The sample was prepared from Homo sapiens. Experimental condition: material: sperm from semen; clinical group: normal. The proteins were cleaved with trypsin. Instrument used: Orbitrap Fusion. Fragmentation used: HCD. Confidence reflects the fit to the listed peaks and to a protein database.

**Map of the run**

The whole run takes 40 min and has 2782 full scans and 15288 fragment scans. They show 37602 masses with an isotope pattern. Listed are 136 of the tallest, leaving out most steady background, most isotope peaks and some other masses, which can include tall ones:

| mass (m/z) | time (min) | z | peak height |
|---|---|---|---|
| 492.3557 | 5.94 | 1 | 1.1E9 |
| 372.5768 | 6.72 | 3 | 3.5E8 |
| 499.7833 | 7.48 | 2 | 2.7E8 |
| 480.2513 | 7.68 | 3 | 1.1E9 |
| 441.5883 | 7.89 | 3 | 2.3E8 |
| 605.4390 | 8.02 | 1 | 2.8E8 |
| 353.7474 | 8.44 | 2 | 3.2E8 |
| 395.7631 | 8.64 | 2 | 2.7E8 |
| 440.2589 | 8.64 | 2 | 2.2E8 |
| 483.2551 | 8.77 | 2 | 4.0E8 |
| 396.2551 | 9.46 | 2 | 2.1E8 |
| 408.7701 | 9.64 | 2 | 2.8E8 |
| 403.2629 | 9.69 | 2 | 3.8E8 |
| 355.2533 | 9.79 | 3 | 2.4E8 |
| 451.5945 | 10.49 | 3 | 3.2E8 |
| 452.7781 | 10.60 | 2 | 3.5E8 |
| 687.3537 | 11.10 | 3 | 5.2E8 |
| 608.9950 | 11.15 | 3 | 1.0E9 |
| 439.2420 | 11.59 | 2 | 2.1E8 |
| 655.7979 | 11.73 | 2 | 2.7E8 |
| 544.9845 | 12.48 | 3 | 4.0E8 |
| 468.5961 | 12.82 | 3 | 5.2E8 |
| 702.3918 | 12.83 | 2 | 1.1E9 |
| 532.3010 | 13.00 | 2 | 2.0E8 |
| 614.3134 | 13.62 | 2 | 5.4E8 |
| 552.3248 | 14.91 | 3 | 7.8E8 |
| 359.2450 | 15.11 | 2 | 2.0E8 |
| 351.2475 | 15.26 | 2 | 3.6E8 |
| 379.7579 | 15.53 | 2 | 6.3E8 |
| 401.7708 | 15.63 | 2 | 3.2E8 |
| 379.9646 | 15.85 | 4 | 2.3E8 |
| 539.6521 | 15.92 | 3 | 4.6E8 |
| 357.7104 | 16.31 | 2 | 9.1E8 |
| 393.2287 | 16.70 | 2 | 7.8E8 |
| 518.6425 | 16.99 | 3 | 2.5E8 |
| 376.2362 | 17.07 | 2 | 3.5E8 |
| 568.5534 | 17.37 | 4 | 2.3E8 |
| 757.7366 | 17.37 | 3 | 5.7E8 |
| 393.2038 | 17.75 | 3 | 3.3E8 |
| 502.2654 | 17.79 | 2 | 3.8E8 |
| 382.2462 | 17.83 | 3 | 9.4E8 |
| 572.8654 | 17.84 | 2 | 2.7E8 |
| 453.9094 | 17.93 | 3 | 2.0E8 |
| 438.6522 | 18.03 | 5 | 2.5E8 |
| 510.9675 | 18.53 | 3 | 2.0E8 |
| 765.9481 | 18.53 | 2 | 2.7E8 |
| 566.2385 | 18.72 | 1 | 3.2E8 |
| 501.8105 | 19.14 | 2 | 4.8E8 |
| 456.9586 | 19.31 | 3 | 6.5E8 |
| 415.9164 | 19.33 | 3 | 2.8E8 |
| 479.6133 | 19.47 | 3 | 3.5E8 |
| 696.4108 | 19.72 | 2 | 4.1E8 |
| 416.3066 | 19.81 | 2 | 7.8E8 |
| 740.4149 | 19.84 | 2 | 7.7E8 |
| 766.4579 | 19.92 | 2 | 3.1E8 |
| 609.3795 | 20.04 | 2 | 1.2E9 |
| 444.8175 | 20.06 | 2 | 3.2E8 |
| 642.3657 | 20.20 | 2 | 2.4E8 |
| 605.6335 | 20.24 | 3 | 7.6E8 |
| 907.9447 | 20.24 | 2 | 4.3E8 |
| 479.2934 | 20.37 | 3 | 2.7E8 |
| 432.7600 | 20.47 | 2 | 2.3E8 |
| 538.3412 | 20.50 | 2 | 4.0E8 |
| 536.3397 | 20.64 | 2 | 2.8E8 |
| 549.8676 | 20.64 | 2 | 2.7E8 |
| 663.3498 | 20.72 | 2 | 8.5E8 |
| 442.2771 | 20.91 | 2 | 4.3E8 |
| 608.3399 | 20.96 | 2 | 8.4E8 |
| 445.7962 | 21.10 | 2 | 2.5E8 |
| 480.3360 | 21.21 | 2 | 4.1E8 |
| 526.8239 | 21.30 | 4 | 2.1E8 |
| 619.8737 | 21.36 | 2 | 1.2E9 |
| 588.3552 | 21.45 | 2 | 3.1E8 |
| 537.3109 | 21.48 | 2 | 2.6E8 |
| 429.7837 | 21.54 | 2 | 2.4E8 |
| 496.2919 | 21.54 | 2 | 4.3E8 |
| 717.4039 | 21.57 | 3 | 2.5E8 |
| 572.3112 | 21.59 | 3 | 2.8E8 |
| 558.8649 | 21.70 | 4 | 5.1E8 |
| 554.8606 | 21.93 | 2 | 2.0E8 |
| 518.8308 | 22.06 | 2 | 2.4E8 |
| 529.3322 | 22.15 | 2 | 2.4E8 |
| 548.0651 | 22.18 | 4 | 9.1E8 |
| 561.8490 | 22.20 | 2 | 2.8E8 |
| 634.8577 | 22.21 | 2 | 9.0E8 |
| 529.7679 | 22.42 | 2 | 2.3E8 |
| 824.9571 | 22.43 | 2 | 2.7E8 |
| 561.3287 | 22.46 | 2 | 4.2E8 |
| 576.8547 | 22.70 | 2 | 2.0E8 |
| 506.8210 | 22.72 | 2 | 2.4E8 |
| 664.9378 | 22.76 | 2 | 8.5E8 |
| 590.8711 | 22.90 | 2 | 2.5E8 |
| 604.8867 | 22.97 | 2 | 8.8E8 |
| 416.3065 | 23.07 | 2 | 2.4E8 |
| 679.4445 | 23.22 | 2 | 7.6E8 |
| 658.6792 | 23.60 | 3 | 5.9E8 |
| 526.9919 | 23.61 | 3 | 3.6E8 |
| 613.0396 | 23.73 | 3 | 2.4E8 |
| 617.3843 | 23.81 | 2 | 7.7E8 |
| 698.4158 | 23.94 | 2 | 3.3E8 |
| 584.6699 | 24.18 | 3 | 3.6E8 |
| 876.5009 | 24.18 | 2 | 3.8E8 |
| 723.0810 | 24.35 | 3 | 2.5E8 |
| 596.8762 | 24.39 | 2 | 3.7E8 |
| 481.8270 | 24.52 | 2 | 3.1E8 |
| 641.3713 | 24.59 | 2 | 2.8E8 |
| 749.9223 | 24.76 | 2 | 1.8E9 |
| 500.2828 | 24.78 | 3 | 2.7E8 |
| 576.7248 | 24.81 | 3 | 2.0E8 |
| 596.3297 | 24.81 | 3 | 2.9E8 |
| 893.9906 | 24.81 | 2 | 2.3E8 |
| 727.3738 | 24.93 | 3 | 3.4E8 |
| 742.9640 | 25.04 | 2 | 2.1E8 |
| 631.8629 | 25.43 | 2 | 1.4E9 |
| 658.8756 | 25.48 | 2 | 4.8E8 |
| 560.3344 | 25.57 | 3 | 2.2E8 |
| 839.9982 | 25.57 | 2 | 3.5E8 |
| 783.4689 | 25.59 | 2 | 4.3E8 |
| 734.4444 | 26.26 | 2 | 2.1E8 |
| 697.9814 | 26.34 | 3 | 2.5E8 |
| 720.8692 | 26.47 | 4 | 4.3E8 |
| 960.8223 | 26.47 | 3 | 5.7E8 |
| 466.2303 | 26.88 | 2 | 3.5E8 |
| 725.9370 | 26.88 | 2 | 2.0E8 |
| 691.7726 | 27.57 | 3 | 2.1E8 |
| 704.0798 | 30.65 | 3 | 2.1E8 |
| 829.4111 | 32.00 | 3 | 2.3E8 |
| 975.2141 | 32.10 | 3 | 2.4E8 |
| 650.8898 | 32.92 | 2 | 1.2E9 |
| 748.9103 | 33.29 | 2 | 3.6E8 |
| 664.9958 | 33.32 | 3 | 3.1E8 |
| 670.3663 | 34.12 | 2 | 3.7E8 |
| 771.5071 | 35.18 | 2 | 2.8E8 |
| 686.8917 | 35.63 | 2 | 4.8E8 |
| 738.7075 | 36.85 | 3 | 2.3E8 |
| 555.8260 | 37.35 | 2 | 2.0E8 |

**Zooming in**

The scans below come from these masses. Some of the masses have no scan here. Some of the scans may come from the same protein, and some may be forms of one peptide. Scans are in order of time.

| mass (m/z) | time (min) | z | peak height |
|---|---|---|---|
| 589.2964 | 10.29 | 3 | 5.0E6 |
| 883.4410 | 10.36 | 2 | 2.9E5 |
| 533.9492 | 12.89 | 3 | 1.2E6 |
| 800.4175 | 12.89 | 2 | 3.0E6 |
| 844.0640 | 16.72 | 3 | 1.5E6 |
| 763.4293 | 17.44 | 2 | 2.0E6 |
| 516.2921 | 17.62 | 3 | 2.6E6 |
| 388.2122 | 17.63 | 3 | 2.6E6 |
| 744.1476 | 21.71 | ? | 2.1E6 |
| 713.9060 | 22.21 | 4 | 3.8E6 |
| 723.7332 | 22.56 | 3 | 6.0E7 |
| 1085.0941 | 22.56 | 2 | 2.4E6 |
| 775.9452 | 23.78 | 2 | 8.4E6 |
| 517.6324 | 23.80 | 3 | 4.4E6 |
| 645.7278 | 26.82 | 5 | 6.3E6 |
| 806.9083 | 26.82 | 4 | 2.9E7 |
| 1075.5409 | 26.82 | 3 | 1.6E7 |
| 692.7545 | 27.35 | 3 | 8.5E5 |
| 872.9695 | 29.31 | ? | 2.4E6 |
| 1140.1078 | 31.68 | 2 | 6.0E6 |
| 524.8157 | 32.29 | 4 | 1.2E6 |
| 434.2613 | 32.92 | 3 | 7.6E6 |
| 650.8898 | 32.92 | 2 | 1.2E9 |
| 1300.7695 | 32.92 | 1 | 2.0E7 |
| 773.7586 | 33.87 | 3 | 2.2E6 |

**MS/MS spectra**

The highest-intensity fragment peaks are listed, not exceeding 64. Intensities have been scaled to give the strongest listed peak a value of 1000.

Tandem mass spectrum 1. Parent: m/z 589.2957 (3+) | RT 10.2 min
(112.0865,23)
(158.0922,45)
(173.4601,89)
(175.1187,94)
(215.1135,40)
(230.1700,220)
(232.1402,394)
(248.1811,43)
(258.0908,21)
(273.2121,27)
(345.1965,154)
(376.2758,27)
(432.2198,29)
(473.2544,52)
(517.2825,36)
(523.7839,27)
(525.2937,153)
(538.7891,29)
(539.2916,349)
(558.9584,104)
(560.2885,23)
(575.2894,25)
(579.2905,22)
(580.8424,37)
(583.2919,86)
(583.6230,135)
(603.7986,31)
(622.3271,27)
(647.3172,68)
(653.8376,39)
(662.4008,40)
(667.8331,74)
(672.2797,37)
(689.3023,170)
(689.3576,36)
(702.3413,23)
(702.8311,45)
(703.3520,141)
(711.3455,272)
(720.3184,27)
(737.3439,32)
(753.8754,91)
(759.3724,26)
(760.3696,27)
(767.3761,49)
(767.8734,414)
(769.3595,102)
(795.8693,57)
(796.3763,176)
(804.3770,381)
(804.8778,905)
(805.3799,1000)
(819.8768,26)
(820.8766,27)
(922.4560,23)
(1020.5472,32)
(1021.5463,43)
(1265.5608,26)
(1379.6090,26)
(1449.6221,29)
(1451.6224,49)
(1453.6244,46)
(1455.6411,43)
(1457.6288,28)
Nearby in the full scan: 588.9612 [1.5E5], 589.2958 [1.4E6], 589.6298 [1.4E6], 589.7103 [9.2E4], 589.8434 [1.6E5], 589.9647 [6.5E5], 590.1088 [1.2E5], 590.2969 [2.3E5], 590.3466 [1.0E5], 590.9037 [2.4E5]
Fragment ions: {"175.1187": "y1+ +R", "232.1402": "y2+ +G", "432.2198": "y4+ +AE", "689.3023": "y6+ +PC(cam)", "523.7839": "y7++ +K(tmt)", "603.7986": "y8++ +C(cam)", "647.3172": "y9++ +S", "711.3455": "y10++ +Q", "345.1965": "b1+ +(tmt)-D", "473.2544": "b2+ +Q", "560.2885": "b3+ +S", "720.3184": "b4+ +C(cam)", "539.2916": "b5++ +K(tmt)", "667.8331": "b7++ +PC(cam)", "703.3520": "b8++ +A", "767.8734": "b9++ +E", "796.3763": "b10++ +G", "158.0922": "y1-NH3+", "215.1135": "y2-NH3+", "672.2797": "y6-NH3+", "702.3413": "y10-H2O++", "702.8311": "y10-NH3++", "583.2919": "precursor-H2O+++", "583.6230": "precursor-NH3+++", "258.0908": "PC(cam) internal", "112.0865": "imm. R-NH3", "230.1700": "intact tag"}
Match: (tmt)-DQSC(cam)K(tmt)PC(cam)AEGR
Confidence: 0.99
Other candidates: none found

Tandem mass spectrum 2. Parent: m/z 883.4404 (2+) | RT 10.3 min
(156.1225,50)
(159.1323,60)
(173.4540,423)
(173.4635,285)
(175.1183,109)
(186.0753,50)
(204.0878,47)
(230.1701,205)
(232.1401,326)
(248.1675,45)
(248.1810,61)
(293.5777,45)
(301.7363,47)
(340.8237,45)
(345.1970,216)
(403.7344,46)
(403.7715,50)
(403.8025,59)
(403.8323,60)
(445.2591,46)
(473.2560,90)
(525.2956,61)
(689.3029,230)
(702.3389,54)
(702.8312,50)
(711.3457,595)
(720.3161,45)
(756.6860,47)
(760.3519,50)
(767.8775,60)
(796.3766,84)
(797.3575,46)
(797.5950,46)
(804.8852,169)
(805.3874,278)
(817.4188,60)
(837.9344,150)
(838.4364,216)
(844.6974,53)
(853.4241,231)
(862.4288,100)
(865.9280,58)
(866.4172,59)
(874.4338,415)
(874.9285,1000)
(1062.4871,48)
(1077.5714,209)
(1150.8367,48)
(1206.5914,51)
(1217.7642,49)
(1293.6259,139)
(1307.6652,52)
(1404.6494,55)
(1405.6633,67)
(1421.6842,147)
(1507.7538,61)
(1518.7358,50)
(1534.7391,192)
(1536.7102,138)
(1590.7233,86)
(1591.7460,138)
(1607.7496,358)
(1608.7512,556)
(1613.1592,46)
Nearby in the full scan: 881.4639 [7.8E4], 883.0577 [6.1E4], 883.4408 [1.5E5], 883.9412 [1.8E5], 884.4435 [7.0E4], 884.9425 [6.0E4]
Same neutral mass as scan 1, at another charge and at about the same time. Shared peaks include scan 1's b2+, b4+, b9++, b10++, y1+, y2+, y6+ and y10++.
Fragment ions: {"175.1183": "y1+ +R", "232.1401": "y2+ +G", "689.3029": "y6+", "1206.5914": "y8+ +C(cam)K(tmt)", "1293.6259": "y9+ +S", "1421.6842": "y10+ +Q", "711.3457": "y10++", "345.1970": "b1+ +(tmt)-D", "473.2560": "b2+ +Q", "720.3161": "b4+ +SC(cam)", "1077.5714": "b5+ +K(tmt)", "1534.7391": "b9+", "767.8775": "b9++", "1591.7460": "b10+ +G", "796.3766": "b10++", "1404.6494": "y10-NH3+", "702.3389": "y10-H2O++", "702.8312": "y10-NH3++", "445.2591": "a2+", "874.4338": "precursor-H2O++", "874.9285": "precursor-NH3++", "230.1701": "intact tag", "1405.6633": "y10-NH3+ 13C"}
Match: (tmt)-DQSC(cam)K(tmt)PC(cam)AEGR
Confidence: 0.99
Other candidates: none found

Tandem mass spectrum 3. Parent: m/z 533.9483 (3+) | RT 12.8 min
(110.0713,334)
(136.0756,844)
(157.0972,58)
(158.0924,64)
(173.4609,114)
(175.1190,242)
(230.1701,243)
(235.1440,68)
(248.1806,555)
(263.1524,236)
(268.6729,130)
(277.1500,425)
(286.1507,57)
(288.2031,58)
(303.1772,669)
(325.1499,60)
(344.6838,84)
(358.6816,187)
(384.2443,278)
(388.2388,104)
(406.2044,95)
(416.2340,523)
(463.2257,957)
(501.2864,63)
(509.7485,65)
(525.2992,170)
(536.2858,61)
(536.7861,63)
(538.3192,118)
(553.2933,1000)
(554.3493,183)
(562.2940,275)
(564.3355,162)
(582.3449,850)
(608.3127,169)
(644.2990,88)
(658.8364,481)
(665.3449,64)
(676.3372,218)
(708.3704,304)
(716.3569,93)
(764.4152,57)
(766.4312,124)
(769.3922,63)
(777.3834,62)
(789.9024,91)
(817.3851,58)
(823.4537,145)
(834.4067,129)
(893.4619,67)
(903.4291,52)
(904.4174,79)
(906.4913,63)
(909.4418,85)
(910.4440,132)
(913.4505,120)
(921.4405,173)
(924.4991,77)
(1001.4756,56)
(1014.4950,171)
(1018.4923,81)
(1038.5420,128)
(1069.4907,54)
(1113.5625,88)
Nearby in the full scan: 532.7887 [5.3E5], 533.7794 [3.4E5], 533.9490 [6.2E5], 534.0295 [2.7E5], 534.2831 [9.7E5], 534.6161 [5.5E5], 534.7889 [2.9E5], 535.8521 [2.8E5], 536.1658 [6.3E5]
Fragment ions: {"175.1190": "y1+ +R", "406.2044": "y4+ +SSG", "463.2257": "y5+ +G", "562.2940": "y6+ +V", "676.3372": "y7+ +N", "777.3834": "y8+ +T", "834.4067": "y9+ +G", "921.4405": "y10+ +S", "1018.4923": "y11+ +P", "509.7485": "y11++", "384.2443": "b2+ +(tmt)-PG", "582.3449": "b4+ +PT", "766.4312": "b6+ +PS", "823.4537": "b7+ +G", "924.4991": "b8+ +T", "1038.5420": "b9+ +N", "158.0924": "y1-NH3+", "817.3851": "y9-NH3+", "903.4291": "y10-H2O+", "904.4174": "y10-NH3+", "564.3355": "b4-H2O+", "906.4913": "b8-H2O+", "554.3493": "a4+", "230.1701": "intact tag"}
Match: (tmt)-PGPTPSGTNVGSSGR
Confidence: 0.99
Other candidates: none found

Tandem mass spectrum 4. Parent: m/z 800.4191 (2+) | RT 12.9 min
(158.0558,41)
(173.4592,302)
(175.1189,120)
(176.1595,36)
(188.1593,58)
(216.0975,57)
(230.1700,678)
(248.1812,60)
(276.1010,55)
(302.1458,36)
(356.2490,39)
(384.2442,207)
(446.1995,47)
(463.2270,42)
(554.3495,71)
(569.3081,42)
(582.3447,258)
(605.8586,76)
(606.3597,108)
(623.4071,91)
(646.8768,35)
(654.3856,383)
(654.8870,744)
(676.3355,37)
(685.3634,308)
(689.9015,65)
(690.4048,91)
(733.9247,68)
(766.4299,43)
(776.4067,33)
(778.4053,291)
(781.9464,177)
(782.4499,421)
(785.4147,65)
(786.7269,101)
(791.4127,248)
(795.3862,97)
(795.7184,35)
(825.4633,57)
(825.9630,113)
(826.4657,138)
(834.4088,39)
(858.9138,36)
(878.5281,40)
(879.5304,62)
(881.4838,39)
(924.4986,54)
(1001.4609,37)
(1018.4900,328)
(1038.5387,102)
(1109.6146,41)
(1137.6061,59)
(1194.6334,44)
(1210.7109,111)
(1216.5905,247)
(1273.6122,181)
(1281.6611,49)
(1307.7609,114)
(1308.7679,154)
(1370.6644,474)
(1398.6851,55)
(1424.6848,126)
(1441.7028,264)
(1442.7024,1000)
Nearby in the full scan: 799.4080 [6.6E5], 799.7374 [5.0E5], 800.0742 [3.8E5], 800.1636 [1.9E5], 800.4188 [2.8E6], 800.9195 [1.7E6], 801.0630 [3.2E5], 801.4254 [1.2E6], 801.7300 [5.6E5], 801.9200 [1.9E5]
Same neutral mass as scan 3, in a different charge state and at about the same time. Recurring here: that scan's b6+, b8+, b9+, y1+, y5+, y7+, y9+ and y11+.
Fragment ions: {"175.1189": "y1+ +R", "463.2270": "y5+", "676.3355": "y7+ +NV", "834.4088": "y9+ +GT", "1018.4900": "y11+ +PS", "1216.5905": "y13+ +PT", "1273.6122": "y14+ +G", "384.2442": "b2+ +(tmt)-PG", "582.3447": "b4+ +PT", "766.4299": "b6+ +PS", "924.4986": "b8+ +GT", "1038.5387": "b9+ +N", "1137.6061": "b10+ +V", "1194.6334": "b11+ +G", "1281.6611": "b12+ +S", "302.1458": "y3-NH3+", "446.1995": "y5-NH3+", "1001.4609": "y11-NH3+", "356.2490": "a2+", "554.3495": "a4+", "1109.6146": "a10+", "791.4127": "precursor-H2O++", "230.1700": "intact tag"}
Match: (tmt)-PGPTPSGTNVGSSGR
Confidence: 0.99
Other candidates: none found

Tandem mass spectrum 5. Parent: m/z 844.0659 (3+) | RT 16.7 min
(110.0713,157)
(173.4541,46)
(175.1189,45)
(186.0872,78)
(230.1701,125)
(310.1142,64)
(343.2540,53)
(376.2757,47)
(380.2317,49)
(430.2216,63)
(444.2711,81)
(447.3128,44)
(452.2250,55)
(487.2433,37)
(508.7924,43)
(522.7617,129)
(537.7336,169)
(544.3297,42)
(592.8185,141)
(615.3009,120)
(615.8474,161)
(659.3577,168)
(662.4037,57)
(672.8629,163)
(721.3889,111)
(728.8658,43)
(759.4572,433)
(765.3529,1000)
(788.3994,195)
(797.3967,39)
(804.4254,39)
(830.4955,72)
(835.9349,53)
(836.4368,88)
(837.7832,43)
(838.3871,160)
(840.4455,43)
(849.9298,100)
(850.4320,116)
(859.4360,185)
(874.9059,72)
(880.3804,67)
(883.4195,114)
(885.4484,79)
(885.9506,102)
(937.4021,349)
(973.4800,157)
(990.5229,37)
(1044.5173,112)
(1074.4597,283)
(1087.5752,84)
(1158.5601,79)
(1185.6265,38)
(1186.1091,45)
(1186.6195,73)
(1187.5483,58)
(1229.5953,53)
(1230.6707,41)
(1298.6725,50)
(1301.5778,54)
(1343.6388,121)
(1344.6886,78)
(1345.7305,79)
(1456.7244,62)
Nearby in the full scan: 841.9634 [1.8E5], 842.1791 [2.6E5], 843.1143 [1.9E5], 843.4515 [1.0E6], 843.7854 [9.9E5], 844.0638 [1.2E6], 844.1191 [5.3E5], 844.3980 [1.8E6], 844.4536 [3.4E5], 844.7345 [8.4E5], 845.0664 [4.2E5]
Fragment ions: {"175.1189": "y1+ +R", "452.2250": "y3+ +NY", "765.3529": "y6+ +PSE", "880.3804": "y7+ +D", "937.4021": "y8+ +G", "1074.4597": "y9+ +H", "537.7336": "y9++", "1187.5483": "y10+ +L", "1301.5778": "y11+ +N", "343.2540": "b1+ +(tmt)-I", "544.3297": "b3+ +SN", "659.3577": "b4+ +D", "788.3994": "b5+ +E", "859.4360": "b6+ +A", "973.4800": "b7+ +N", "1044.5173": "b8+ +A", "1158.5601": "b9+ +N", "1229.5953": "b10+ +A", "1343.6388": "b11+ +N", "1456.7244": "b12+ +L", "797.3967": "b13++ +H", "883.4195": "b15++ +GD", "874.9059": "b15-NH3++", "838.3871": "precursor-NH3+++", "186.0872": "AN internal", "310.1142": "HGD internal", "110.0713": "imm. H", "230.1701": "intact tag"}
Match: (tmt)-ISNDEANANANLHGDPSENYR
Confidence: 0.99
Other candidates: none found

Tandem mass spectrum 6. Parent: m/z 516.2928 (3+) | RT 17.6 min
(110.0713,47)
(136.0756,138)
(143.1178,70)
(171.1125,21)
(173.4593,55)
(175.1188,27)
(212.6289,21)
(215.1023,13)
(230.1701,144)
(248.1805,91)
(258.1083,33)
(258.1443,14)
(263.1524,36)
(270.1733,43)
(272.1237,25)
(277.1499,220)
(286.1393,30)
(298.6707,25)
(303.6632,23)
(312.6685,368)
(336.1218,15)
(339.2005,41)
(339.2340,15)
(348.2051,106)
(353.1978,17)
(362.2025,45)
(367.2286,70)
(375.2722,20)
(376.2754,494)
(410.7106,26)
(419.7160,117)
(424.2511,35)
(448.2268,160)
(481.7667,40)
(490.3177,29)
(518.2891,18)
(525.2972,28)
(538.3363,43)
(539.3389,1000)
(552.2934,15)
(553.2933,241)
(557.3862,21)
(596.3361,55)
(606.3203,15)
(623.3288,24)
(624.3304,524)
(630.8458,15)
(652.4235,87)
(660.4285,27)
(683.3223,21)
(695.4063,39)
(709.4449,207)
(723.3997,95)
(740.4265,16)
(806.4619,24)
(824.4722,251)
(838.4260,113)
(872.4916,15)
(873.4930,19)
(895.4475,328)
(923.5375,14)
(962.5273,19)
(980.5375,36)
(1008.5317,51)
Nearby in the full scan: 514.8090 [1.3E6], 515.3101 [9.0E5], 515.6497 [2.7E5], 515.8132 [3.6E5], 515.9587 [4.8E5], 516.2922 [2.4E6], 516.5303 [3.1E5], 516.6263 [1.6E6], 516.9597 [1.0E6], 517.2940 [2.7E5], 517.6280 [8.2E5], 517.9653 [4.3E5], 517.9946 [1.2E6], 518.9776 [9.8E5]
Fragment ions: {"376.2754": "y1+ +K(tmt)", "539.3389": "y2+ +Y", "270.1733": "y2++", "652.4235": "y3+ +L", "709.4449": "y4+ +G", "824.4722": "y5+ +D", "923.5375": "y6+ +V", "367.2286": "b1+ +(tmt)-H", "424.2511": "b2+ +G", "212.6289": "b2++", "553.2933": "b3+ +E", "277.1499": "b3++", "624.3304": "b4+ +A", "312.6685": "b4++", "723.3997": "b5+ +V", "362.2025": "b5++", "838.4260": "b6+ +D", "419.7160": "b6++", "895.4475": "b7+ +G", "448.2268": "b7++", "1008.5317": "b8+ +L", "806.4619": "y5-H2O+", "606.3203": "b4-H2O+", "303.6632": "b4-H2O++", "353.1978": "b5-H2O++", "410.7106": "b6-H2O++", "339.2340": "a1+", "525.2972": "a3+", "596.3361": "a4+", "695.4063": "a5+", "980.5375": "a8+", "143.1178": "AV-CO internal", "171.1125": "AV internal", "215.1023": "VD internal", "258.1083": "GEA internal", "272.1237": "VDG internal", "286.1393": "AVD internal", "110.0713": "imm. H", "136.0756": "imm. Y", "230.1701": "intact tag"}
Match: (tmt)-HGEAVDGLYK(tmt)
Confidence: 0.99
Other candidates: none found

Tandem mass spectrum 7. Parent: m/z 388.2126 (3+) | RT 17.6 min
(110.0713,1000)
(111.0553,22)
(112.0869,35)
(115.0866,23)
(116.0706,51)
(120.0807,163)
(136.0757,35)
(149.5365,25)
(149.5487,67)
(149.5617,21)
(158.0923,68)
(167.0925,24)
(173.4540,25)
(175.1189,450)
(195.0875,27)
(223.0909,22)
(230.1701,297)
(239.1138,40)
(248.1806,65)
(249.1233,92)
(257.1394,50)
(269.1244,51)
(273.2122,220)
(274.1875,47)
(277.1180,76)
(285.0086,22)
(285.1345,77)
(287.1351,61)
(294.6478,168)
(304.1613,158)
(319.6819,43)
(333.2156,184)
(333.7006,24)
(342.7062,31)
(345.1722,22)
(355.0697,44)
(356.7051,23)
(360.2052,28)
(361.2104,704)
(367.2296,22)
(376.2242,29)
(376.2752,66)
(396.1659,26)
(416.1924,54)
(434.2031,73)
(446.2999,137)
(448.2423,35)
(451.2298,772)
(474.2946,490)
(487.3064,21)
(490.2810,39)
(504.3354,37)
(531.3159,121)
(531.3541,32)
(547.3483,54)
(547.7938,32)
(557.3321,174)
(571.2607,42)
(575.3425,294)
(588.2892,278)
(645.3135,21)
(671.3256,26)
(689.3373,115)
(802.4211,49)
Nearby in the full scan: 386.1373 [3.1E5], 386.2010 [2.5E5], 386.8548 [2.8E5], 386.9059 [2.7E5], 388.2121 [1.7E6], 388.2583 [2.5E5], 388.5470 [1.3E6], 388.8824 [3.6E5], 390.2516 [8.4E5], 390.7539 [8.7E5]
Fragment ions: {"175.1189": "y1+ +R", "304.1613": "y2+ +E", "451.2298": "y3+ +F", "588.2892": "y4+ +H", "294.6478": "y4++", "689.3373": "y5+ +T", "345.1722": "y5++", "802.4211": "y6+ +I", "361.2104": "b1+ +(tmt)-M", "474.2946": "b2+ +I", "575.3425": "b3+ +T", "356.7051": "b4++ +H", "158.0923": "y1-NH3+", "287.1351": "y2-NH3+", "434.2031": "y3-NH3+", "571.2607": "y4-NH3+", "671.3256": "y5-H2O+", "557.3321": "b3-H2O+", "333.2156": "a1+", "446.2999": "a2+", "547.3483": "a3+", "239.1138": "TH internal", "249.1233": "FE-CO internal", "257.1394": "HF-CO internal", "277.1180": "FE internal", "285.1345": "HF internal", "110.0713": "imm. H", "112.0869": "imm. R-NH3", "120.0807": "imm. F", "230.1701": "intact tag"}
Match: (tmt)-MITHFER
Confidence: 0.99
Other candidates: none found

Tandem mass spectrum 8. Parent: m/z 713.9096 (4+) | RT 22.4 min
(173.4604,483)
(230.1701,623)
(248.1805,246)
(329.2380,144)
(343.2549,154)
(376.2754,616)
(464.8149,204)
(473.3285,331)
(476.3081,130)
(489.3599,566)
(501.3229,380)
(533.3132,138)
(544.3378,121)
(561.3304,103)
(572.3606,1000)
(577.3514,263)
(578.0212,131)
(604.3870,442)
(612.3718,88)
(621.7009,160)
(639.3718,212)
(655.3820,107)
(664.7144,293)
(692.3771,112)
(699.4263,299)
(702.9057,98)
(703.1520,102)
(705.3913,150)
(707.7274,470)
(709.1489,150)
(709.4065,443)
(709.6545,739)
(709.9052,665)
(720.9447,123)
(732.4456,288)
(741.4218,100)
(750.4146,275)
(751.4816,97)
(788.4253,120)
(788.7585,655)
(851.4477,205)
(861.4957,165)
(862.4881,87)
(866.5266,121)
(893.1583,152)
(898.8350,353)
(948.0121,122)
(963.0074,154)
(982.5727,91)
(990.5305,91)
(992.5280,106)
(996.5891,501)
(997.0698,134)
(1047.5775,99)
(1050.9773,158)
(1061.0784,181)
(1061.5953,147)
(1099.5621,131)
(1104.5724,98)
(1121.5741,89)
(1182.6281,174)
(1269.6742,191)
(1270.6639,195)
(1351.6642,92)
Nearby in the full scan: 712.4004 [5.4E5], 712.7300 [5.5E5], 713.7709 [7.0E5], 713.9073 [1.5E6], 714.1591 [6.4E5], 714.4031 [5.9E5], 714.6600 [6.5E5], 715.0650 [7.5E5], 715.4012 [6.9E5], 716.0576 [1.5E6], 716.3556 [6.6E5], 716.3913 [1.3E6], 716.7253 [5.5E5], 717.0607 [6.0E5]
Fragment ions: {"376.2754": "y1+ +K(tmt)", "489.3599": "y2+ +I", "604.3870": "y3+ +D", "732.4456": "y4+ +Q", "861.4957": "y5+ +E", "990.5305": "y6+ +E", "1121.5741": "y7+ +M", "1351.6642": "y9+ +ET", "963.0074": "y12++ +TK(tmt)D", "343.2549": "b1+ +(tmt)-L", "464.8149": "b4++ +LK(tmt)D", "751.4816": "b7++ +TK(tmt)D", "501.3229": "b7+++", "544.3378": "b8+++ +E", "866.5266": "b9++ +T", "578.0212": "b9+++", "621.7009": "b10+++ +M", "664.7144": "b11+++ +E", "707.7274": "b12+++ +E", "750.4146": "b13+++ +Q", "1182.6281": "b14++ +D", "788.7585": "b14+++", "709.4065": "precursor-H2O++++", "709.6545": "precursor-NH3++++", "230.1701": "intact tag", "709.9052": "precursor-NH3++++ 13C"}
Match: (tmt)-LLK(tmt)DTK(tmt)DETMEEQDIK(tmt)
Confidence: 0.99
Other candidates: none found

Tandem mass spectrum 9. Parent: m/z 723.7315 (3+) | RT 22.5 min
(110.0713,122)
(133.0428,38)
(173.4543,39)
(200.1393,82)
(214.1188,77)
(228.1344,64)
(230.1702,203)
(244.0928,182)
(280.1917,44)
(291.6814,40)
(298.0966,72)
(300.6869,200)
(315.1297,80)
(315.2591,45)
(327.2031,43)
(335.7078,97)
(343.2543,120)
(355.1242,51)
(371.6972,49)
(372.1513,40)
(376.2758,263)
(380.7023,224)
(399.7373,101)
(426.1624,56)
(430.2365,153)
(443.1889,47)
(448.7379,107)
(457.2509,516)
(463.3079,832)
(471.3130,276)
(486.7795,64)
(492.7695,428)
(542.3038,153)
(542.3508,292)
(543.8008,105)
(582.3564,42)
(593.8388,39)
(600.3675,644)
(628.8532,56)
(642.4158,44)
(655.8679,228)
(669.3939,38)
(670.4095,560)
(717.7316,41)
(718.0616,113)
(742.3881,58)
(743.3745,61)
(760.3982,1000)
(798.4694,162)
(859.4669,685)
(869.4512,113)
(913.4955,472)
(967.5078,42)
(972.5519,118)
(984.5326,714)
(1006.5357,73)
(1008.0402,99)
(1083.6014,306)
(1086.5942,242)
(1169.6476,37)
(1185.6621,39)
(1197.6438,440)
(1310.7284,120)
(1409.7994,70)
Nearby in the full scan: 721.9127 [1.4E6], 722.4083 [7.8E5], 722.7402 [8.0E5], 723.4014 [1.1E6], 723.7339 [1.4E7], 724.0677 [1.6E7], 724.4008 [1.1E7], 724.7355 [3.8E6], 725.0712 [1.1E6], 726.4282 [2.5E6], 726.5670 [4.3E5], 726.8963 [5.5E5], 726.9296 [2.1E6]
Fragment ions: {"376.2758": "y1+ +K(tmt)", "463.3079": "y2+ +S", "600.3675": "y3+ +H", "300.6869": "y3++", "760.3982": "y4+ +C(cam)", "380.7023": "y4++", "859.4669": "y5+ +V", "430.2365": "y5++", "972.5519": "y6+ +I", "486.7795": "y6++", "1086.5942": "y7+ +N", "543.8008": "y7++", "1185.6621": "y8+ +V", "628.8532": "y9++ +A", "343.2543": "b1+ +(tmt)-L", "471.3130": "b2+ +Q", "542.3508": "b3+ +A", "670.4095": "b4+ +Q", "798.4694": "b5+ +Q", "913.4955": "b6+ +D", "984.5326": "b7+ +A", "1083.6014": "b8+ +V", "1197.6438": "b9+ +N", "1310.7284": "b10+ +I", "1409.7994": "b11+ +V", "582.3564": "y3-H2O+", "291.6814": "y3-H2O++", "742.3881": "y4-H2O+", "743.3745": "y4-NH3+", "371.6972": "y4-H2O++", "967.5078": "b7-NH3+", "315.2591": "a1+", "642.4158": "a4+", "1169.6476": "a9+", "717.7316": "precursor-H2O+++", "718.0616": "precursor-NH3+++", "200.1393": "NI-CO internal", "214.1188": "VN internal", "228.1344": "NI internal", "244.0928": "QD internal", "298.0966": "C(cam)H internal", "315.1297": "QDA internal", "327.2031": "VNI internal", "372.1513": "QQD internal", "443.1889": "AQQD internal", "110.0713": "imm. H", "133.0428": "imm. C(cam)", "230.1702": "intact tag"}
Match: (tmt)-LQAQQDAVNIVC(cam)HSK(tmt)
Confidence: 0.99
Other candidates: none found

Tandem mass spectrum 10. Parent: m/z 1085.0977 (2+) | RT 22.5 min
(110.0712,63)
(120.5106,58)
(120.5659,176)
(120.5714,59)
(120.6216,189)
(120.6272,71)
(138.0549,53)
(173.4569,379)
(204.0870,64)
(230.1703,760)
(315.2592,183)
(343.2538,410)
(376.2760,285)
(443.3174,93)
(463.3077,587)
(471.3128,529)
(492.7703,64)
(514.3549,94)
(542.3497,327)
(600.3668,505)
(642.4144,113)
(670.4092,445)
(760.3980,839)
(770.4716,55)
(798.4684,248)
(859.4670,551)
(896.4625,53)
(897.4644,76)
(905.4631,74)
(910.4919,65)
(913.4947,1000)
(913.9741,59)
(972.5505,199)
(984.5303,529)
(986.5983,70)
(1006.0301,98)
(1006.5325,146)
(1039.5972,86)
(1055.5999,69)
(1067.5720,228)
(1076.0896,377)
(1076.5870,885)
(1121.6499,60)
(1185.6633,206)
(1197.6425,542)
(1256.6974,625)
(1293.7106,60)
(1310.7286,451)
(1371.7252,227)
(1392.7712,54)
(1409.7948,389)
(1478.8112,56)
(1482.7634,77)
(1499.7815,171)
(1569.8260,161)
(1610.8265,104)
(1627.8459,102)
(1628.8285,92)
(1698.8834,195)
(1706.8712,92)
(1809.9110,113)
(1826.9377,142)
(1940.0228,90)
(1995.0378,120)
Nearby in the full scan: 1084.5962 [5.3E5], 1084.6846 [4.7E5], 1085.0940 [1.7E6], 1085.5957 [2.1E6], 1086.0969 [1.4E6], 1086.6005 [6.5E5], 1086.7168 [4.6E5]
Same neutral mass as scan 9, at another charge and at about the same time. Recurring here: that scan's b11+, y1+, y2+, y3+, y4+, y5+, y6+ and y8+.
Fragment ions: {"376.2760": "y1+ +K(tmt)", "463.3077": "y2+ +S", "600.3668": "y3+ +H", "760.3980": "y4+ +C(cam)", "859.4670": "y5+ +V", "972.5505": "y6+ +I", "1185.6633": "y8+ +VN", "1256.6974": "y9+ +A", "1371.7252": "y10+ +D", "1499.7815": "y11+ +Q", "1627.8459": "y12+ +Q", "1698.8834": "y13+ +A", "1826.9377": "y14+ +Q", "913.9741": "y14++", "343.2538": "b1+ +(tmt)-L", "471.3128": "b2+ +Q", "542.3497": "b3+ +A", "670.4092": "b4+ +Q", "798.4684": "b5+ +Q", "913.4947": "b6+ +D", "984.5303": "b7+ +A", "1197.6425": "b9+ +VN", "1310.7286": "b10+ +I", "1409.7948": "b11+ +V", "1569.8260": "b12+ +C(cam)", "1706.8712": "b13+ +H", "897.4644": "b14++ +S", "1482.7634": "y11-NH3+", "1610.8265": "y12-NH3+", "1809.9110": "y14-NH3+", "905.4631": "y14-NH3++", "896.4625": "b6-NH3+", "1293.7106": "b10-NH3+", "1392.7712": "b11-NH3+", "315.2592": "a1+", "443.3174": "a2+", "514.3549": "a3+", "642.4144": "a4+", "770.4716": "a5+", "1076.0896": "precursor-H2O++", "1076.5870": "precursor-NH3++", "110.0712": "imm. H", "230.1703": "intact tag"}
Match: (tmt)-LQAQQDAVNIVC(cam)HSK(tmt)
Confidence: 0.99
Other candidates: none found

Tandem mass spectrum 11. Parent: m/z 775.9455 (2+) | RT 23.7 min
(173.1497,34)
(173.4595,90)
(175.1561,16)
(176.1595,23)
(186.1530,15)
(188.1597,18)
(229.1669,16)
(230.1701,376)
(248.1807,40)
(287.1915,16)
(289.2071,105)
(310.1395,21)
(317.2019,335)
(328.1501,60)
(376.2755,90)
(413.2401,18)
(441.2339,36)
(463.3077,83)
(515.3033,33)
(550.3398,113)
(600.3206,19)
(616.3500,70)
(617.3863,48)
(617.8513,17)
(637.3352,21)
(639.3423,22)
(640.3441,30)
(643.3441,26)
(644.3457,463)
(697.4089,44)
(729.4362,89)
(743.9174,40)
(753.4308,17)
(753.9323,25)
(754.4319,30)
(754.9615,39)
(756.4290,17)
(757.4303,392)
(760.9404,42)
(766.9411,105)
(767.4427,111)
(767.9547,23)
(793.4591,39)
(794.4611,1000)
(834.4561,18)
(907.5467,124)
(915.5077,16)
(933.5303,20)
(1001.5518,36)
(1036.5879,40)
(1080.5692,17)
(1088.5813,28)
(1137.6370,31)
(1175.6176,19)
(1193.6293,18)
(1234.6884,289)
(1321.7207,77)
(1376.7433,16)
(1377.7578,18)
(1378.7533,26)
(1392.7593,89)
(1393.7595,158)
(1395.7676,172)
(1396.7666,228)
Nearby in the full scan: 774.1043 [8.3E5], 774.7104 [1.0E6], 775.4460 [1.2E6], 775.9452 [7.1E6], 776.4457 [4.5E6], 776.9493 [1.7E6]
Fragment ions: {"376.2755": "y1+ +K(tmt)", "463.3077": "y2+ +S", "550.3398": "y3+ +S", "697.4089": "y4+ +F", "794.4611": "y5+ +P", "907.5467": "y6+ +I", "1036.5879": "y7+ +E", "1137.6370": "y8+ +T", "1234.6884": "y9+ +P", "617.8513": "y9++", "317.2019": "b1+ +(tmt)-S", "515.3033": "b3+ +PT", "644.3457": "b4+ +E", "757.4303": "b5+ +I", "1001.5518": "b7+ +PF", "1088.5813": "b8+ +S", "1175.6176": "b9+ +S", "289.2071": "a1+", "616.3500": "a4+", "729.4362": "a5+", "766.9411": "precursor-H2O++", "310.1395": "PTE-H2O internal", "328.1501": "PTE internal", "441.2339": "PTEI internal", "230.1701": "intact tag", "767.4427": "precursor-H2O++ 13C"}
Match: (tmt)-SPTEIPFSSK(tmt)
Confidence: 0.99
Other candidates: none found

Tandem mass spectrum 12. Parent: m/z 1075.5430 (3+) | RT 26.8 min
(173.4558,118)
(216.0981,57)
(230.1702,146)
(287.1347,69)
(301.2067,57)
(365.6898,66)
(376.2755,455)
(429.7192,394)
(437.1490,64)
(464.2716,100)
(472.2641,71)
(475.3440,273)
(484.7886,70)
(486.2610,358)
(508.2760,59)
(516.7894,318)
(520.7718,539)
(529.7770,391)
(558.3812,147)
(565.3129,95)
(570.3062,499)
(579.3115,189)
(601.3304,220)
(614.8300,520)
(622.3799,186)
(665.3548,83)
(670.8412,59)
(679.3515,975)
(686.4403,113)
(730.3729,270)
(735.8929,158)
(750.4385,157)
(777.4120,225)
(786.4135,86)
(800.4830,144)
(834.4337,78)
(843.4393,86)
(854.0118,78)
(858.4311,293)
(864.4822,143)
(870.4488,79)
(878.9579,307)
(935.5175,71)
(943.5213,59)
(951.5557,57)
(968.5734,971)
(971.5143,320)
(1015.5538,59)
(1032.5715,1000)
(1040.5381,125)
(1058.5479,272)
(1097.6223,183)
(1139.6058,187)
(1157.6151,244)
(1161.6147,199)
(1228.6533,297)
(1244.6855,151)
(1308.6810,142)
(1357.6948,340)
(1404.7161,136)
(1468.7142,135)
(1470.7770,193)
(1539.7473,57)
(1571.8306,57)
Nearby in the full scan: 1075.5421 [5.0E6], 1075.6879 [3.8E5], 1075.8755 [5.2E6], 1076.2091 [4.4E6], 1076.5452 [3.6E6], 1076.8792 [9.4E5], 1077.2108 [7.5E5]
Fragment ions: {"376.2755": "y1+ +K(tmt)", "475.3440": "y2+ +V", "622.3799": "y3+ +M(ox)", "750.4385": "y4+ +Q", "864.4822": "y5+ +N", "935.5175": "y6+ +A", "1032.5715": "y7+ +P", "516.7894": "y7++", "1161.6147": "y8+ +E", "1308.6810": "y9+ +F", "1468.7142": "y10+ +C(cam)", "1539.7473": "y11+ +A", "301.2067": "b1+ +(tmt)-A", "464.2716": "b2+ +Y", "601.3304": "b3+ +H", "730.3729": "b4+ +E", "365.6898": "b4++", "858.4311": "b5+ +Q", "429.7192": "b5++", "971.5143": "b6+ +L", "486.2610": "b6++", "1058.5479": "b7+ +S", "529.7770": "b7++", "1157.6151": "b8+ +V", "579.3115": "b8++", "1228.6533": "b9+ +A", "614.8300": "b9++", "1357.6948": "b10+ +E", "679.3515": "b10++", "1470.7770": "b11+ +I", "735.8929": "b11++", "1571.8306": "b12+ +T", "786.4135": "b12++", "843.4393": "b13++ +N", "878.9579": "b14++ +A", "558.3812": "y3-CH4SO+", "686.4403": "y4-CH4SO+", "800.4830": "y5-CH4SO+", "968.5734": "y7-CH4SO+", "1015.5538": "y7-NH3+", "484.7886": "y7-CH4SO++", "508.2760": "y7-NH3++", "1097.6223": "y8-CH4SO+", "1244.6855": "y9-CH4SO+", "1404.7161": "y10-CH4SO+", "1040.5381": "b7-H2O+", "520.7718": "b7-H2O++", "1139.6058": "b8-H2O+", "570.3062": "b8-H2O++", "670.8412": "b10-NH3++", "777.4120": "b12-H2O++", "834.4337": "b13-H2O++", "870.4488": "b14-NH3++", "943.5213": "a6+", "216.0981": "TN internal", "287.1347": "TNA internal", "437.1490": "C(cam)FE internal", "230.1702": "intact tag"}
Match: (tmt)-AYHEQLSVAEITNAC(cam)FEPANQM(ox)VK(tmt)
Confidence: 0.99
Other candidates: none found

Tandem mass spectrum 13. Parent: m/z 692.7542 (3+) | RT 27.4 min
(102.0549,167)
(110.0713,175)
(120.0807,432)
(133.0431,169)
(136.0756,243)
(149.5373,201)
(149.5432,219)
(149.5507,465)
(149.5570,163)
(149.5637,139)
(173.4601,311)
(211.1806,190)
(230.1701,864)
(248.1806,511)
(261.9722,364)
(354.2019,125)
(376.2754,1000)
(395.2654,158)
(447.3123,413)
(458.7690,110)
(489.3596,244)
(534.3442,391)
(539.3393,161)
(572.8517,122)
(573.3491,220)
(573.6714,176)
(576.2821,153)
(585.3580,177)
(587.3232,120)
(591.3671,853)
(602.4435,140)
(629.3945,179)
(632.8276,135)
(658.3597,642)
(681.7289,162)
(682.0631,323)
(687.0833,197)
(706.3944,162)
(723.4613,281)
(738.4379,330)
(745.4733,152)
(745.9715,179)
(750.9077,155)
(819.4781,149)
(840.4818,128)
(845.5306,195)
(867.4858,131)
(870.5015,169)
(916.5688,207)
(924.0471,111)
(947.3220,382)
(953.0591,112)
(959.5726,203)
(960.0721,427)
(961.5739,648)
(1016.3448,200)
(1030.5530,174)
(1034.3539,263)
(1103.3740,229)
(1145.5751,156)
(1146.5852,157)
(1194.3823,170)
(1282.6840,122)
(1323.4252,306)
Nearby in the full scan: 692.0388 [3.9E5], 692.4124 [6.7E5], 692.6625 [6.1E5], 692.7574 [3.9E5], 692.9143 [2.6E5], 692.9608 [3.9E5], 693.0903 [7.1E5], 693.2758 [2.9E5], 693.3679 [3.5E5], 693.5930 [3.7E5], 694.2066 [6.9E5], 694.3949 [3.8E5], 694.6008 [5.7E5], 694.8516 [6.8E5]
Fragment ions: {"376.2754": "y1+ +K(tmt)", "706.3944": "y4+ +NSE", "819.4781": "y5+ +L", "745.4733": "y9++", "587.3232": "b3+ +(tmt)-LED", "572.8517": "b6++ +K(tmt)IS", "629.3945": "b7++ +L", "687.0833": "precursor-NH3+++", "102.0549": "imm. E", "230.1701": "intact tag", "745.9715": "y9++ 13C"}
Match: (tmt)-LEDK(tmt)ISLLNSEK(tmt)
Confidence: 0.90
Other candidates: none found

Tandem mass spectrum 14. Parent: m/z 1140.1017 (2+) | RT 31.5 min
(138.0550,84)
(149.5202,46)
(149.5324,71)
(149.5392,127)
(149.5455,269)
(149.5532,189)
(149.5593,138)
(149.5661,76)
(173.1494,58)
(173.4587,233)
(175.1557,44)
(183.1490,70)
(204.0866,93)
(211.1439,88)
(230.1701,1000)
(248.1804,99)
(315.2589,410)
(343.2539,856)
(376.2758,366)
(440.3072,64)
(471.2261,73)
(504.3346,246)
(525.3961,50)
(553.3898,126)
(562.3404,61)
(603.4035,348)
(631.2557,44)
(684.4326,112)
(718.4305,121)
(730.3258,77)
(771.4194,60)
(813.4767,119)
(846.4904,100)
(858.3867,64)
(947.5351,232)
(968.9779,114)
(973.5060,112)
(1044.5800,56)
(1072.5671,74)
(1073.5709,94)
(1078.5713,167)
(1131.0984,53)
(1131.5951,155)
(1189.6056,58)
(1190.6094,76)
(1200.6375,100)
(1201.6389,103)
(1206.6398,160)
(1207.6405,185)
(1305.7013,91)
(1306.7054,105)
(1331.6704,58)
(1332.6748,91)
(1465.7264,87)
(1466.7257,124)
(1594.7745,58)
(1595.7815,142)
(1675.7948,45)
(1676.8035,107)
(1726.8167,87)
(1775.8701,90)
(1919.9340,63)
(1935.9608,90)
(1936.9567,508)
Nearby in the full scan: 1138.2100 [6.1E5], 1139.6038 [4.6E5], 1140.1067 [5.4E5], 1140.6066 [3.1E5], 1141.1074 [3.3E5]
Fragment ions: no assignments
Match: not identified
Part of the spectrum fits: (tmt)-LPLMEC(cam)VQMTQDVQK(tmt) (2+, m/z 1139.61): y1+ 376.2758, b2+ 440.3072, y2+ 504.3346, b3+ 553.3898, y3+ 603.4035, b4+ 684.4326, y4+ 718.4305, b5+ 813.4767, y5+ 846.4904, y6+ 947.5351, b6+ 973.5060, b7+ 1072.5671, y7+ 1078.5713, b8+ 1200.6375, y8+ 1206.6398, y9+ 1305.7013, b9+ 1331.6704, y10+ 1465.7264, y11+ 1594.7745, b12+ 1675.7948, y14+ 1935.9608

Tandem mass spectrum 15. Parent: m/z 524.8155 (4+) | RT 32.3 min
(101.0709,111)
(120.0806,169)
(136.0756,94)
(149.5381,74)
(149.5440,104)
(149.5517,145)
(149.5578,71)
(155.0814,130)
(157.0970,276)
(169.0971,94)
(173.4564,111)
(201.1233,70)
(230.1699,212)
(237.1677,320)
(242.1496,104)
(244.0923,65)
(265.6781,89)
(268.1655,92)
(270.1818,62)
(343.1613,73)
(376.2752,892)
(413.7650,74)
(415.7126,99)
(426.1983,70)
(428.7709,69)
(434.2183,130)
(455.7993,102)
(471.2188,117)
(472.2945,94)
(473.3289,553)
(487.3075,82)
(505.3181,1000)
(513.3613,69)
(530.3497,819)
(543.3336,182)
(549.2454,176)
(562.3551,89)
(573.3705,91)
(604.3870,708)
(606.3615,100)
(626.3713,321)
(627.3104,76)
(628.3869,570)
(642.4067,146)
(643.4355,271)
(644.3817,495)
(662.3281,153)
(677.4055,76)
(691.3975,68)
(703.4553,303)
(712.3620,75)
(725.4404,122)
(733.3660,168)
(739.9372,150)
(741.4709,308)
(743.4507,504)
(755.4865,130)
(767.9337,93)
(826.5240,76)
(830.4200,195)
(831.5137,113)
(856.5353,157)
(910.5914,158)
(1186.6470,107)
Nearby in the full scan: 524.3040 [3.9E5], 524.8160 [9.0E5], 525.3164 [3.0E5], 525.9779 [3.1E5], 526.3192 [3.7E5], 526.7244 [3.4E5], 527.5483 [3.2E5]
Fragment ions: {"376.2752": "y1+ +K(tmt)", "473.3289": "y2+ +P", "237.1677": "y2++", "530.3497": "y3+ +G", "265.6781": "y3++", "643.4355": "y4+ +L", "910.5914": "y7+ +PGL", "455.7993": "y7++", "677.4055": "y11++", "472.2945": "b2+ +(tmt)-EL", "543.3336": "b3+ +A", "644.3817": "b4+ +T", "743.4507": "b5+ +V", "856.5353": "b6+ +L", "1186.6470": "b9+ +SDQ", "626.3713": "b4-H2O+", "725.4404": "b5-H2O+", "155.0814": "PG internal", "201.1233": "TV internal", "244.0923": "DQ internal", "268.1655": "PGL internal", "101.0709": "imm. Q", "230.1699": "intact tag"}
Match: (tmt)-ELATVLSDQPGLLGPK(tmt)
Confidence: 0.99
Other candidates: none found
Probably mixed in: (tmt)-LVEALAAATEK(tmt) (3+, m/z 525.33): y2+ 505.3181, y3+ 606.3615, b4+ 642.4067, b5+ 755.4865, b6+ 826.5240

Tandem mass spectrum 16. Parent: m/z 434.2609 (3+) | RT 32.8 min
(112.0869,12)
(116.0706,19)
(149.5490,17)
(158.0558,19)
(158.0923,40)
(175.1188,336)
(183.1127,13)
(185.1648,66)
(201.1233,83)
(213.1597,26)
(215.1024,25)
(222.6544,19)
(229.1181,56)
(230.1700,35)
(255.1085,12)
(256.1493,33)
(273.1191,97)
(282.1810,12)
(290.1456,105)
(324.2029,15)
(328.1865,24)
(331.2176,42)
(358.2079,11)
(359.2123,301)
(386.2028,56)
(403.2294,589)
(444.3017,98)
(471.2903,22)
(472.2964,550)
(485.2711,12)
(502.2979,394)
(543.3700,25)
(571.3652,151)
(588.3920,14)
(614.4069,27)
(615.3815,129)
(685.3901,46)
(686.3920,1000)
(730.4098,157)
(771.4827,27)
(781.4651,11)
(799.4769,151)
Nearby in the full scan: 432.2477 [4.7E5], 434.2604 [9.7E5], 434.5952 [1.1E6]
Fragment ions: {"175.1188": "y1+ +R", "290.1456": "y2+ +D", "403.2294": "y3+ +L", "502.2979": "y4+ +V", "615.3815": "y5+ +L", "730.4098": "y6+ +D", "359.2123": "b1+ +(tmt)-E", "472.2964": "b2+ +I", "571.3652": "b3+ +V", "686.3920": "b4+ +D", "799.4769": "b5+ +L", "158.0923": "y1-NH3+", "273.1191": "y2-NH3+", "386.2028": "y3-NH3+", "485.2711": "y4-NH3+", "781.4651": "b5-H2O+", "331.2176": "a1+", "444.3017": "a2+", "543.3700": "a3+", "771.4827": "a5+", "185.1648": "IV-CO internal", "201.1233": "DL-CO internal", "213.1597": "IV internal", "215.1024": "VD internal", "229.1181": "DL internal", "328.1865": "IVD internal", "112.0869": "imm. R-NH3", "230.1700": "intact tag"}
Match: (tmt)-EIVDLVLDR
Confidence: 0.99
Other candidates: none found

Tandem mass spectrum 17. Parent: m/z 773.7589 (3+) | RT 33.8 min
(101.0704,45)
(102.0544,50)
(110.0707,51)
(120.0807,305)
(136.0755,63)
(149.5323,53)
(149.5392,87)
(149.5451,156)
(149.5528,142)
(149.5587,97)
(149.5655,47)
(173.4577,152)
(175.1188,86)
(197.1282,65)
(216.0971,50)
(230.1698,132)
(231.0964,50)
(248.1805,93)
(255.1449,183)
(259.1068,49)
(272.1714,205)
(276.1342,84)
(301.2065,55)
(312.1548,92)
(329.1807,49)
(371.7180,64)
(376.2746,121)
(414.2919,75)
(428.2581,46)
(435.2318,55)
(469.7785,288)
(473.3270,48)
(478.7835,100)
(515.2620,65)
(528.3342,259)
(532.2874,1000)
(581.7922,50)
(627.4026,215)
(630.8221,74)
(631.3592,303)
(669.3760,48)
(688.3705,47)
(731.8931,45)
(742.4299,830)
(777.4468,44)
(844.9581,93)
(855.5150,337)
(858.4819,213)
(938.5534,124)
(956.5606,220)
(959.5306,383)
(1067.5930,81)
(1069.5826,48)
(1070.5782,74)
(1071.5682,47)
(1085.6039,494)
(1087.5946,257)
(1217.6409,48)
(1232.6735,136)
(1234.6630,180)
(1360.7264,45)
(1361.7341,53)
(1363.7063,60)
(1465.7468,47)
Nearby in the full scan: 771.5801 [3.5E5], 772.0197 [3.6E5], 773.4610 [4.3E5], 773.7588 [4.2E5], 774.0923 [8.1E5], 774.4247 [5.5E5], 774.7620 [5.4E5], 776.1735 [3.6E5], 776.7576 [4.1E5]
Fragment ions: {"175.1188": "y1+ +R", "272.1714": "y2+ +P", "435.2318": "y3+ +Y", "532.2874": "y4+ +P", "631.3592": "y5+ +V", "858.4819": "y7+ +NL", "959.5306": "y8+ +T", "1087.5946": "y9+ +Q", "1234.6630": "y10+ +F", "1363.7063": "y11+ +E", "301.2065": "b1+ +(tmt)-A", "414.2919": "b2+ +L", "528.3342": "b3+ +N", "627.4026": "b4+ +V", "742.4299": "b5+ +D", "855.5150": "b6+ +L", "956.5606": "b7+ +T", "1085.6039": "b8+ +E", "1232.6735": "b9+ +F", "1360.7264": "b10+ +Q", "255.1449": "y2-NH3+", "515.2620": "y4-NH3+", "1069.5826": "y9-H2O+", "1217.6409": "y10-NH3+", "938.5534": "b7-H2O+", "1067.5930": "b8-H2O+", "197.1282": "VP internal", "216.0971": "TN internal", "231.0964": "TE internal", "276.1342": "FQ internal", "329.1807": "TNL internal", "101.0704": "imm. Q", "102.0544": "imm. E", "120.0807": "imm. F", "136.0755": "imm. Y", "230.1698": "intact tag", "1361.7341": "b10+ 13C"}
Match: (tmt)-ALNVDLTEFQTNLVPYPR
Confidence: 0.99
Other candidates: none found

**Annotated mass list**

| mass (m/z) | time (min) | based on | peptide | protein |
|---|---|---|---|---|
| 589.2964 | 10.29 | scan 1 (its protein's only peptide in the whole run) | (tmt)-DQSC(cam)K(tmt)PC(cam)AEGR | ELAPOR1 (rests on one peptide) |
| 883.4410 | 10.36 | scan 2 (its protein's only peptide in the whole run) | (tmt)-DQSC(cam)K(tmt)PC(cam)AEGR | ELAPOR1 (rests on one peptide) |
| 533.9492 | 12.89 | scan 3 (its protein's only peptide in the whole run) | (tmt)-PGPTPSGTNVGSSGR | SEC61B (rests on one peptide) |
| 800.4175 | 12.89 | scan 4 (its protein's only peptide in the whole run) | (tmt)-PGPTPSGTNVGSSGR | SEC61B (rests on one peptide) |
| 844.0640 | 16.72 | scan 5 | (tmt)-ISNDEANANANLHGDPSENYR | SPACA7 |
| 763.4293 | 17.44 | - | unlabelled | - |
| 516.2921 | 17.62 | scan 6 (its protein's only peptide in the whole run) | (tmt)-HGEAVDGLYK(tmt) | DHODH (rests on one peptide) |
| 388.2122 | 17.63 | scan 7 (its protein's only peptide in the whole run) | (tmt)-MITHFER | TMEM87A (rests on one peptide) |
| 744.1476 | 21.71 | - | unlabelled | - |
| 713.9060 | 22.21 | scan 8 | (tmt)-LLK(tmt)DTK(tmt)DETMEEQDIK(tmt) | CCDC39 |
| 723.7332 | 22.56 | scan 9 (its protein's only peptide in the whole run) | (tmt)-LQAQQDAVNIVC(cam)HSK(tmt) | PSMD4 (rests on one peptide) |
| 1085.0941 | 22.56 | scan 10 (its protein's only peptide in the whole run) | (tmt)-LQAQQDAVNIVC(cam)HSK(tmt) | PSMD4 (rests on one peptide) |
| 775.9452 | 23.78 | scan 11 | (tmt)-SPTEIPFSSK(tmt) | SPACA7 |
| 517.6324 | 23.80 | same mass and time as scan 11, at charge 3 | (tmt)-SPTEIPFSSK(tmt) | SPACA7 |
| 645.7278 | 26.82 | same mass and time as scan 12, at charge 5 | (tmt)-AYHEQLSVAEITNAC(cam)FEPANQM(ox)VK(tmt) | TUBA3C (or a close relative) |
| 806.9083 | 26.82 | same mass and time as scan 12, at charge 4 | (tmt)-AYHEQLSVAEITNAC(cam)FEPANQM(ox)VK(tmt) | TUBA3C (or a close relative) |
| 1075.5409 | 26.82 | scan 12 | (tmt)-AYHEQLSVAEITNAC(cam)FEPANQM(ox)VK(tmt) | TUBA3C (or a close relative) |
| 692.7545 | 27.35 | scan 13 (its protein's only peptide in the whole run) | (tmt)-LEDK(tmt)ISLLNSEK(tmt) | RELCH (rests on one peptide) |
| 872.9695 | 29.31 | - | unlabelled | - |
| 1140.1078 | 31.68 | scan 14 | unlabelled | - |
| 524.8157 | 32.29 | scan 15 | (tmt)-ELATVLSDQPGLLGPK(tmt) | NCKAP1 |
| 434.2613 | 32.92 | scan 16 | (tmt)-EIVDLVLDR | TUBA3C (or a close relative) |
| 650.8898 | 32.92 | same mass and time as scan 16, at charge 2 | (tmt)-EIVDLVLDR | TUBA3C (or a close relative) |
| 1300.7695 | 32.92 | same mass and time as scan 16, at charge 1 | (tmt)-EIVDLVLDR | TUBA3C (or a close relative) |
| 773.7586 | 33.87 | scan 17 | (tmt)-ALNVDLTEFQTNLVPYPR | TUBA3C (or a close relative) |

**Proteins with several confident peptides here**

- Scans 5 and 11: 2 peptides of Sperm acrosome-associated protein 7 (SPACA7, Q96KW9). These scans cover residues 33-42 and 113-133 of its 195 residues.
- Scans 12, 16 and 17: 3 peptides of Tubulin alpha-3C chain (TUBA3C, P0DPH7). These scans cover residues 113-121, 247-264 and 281-304 of its 450 residues. Each could also come from a close relative.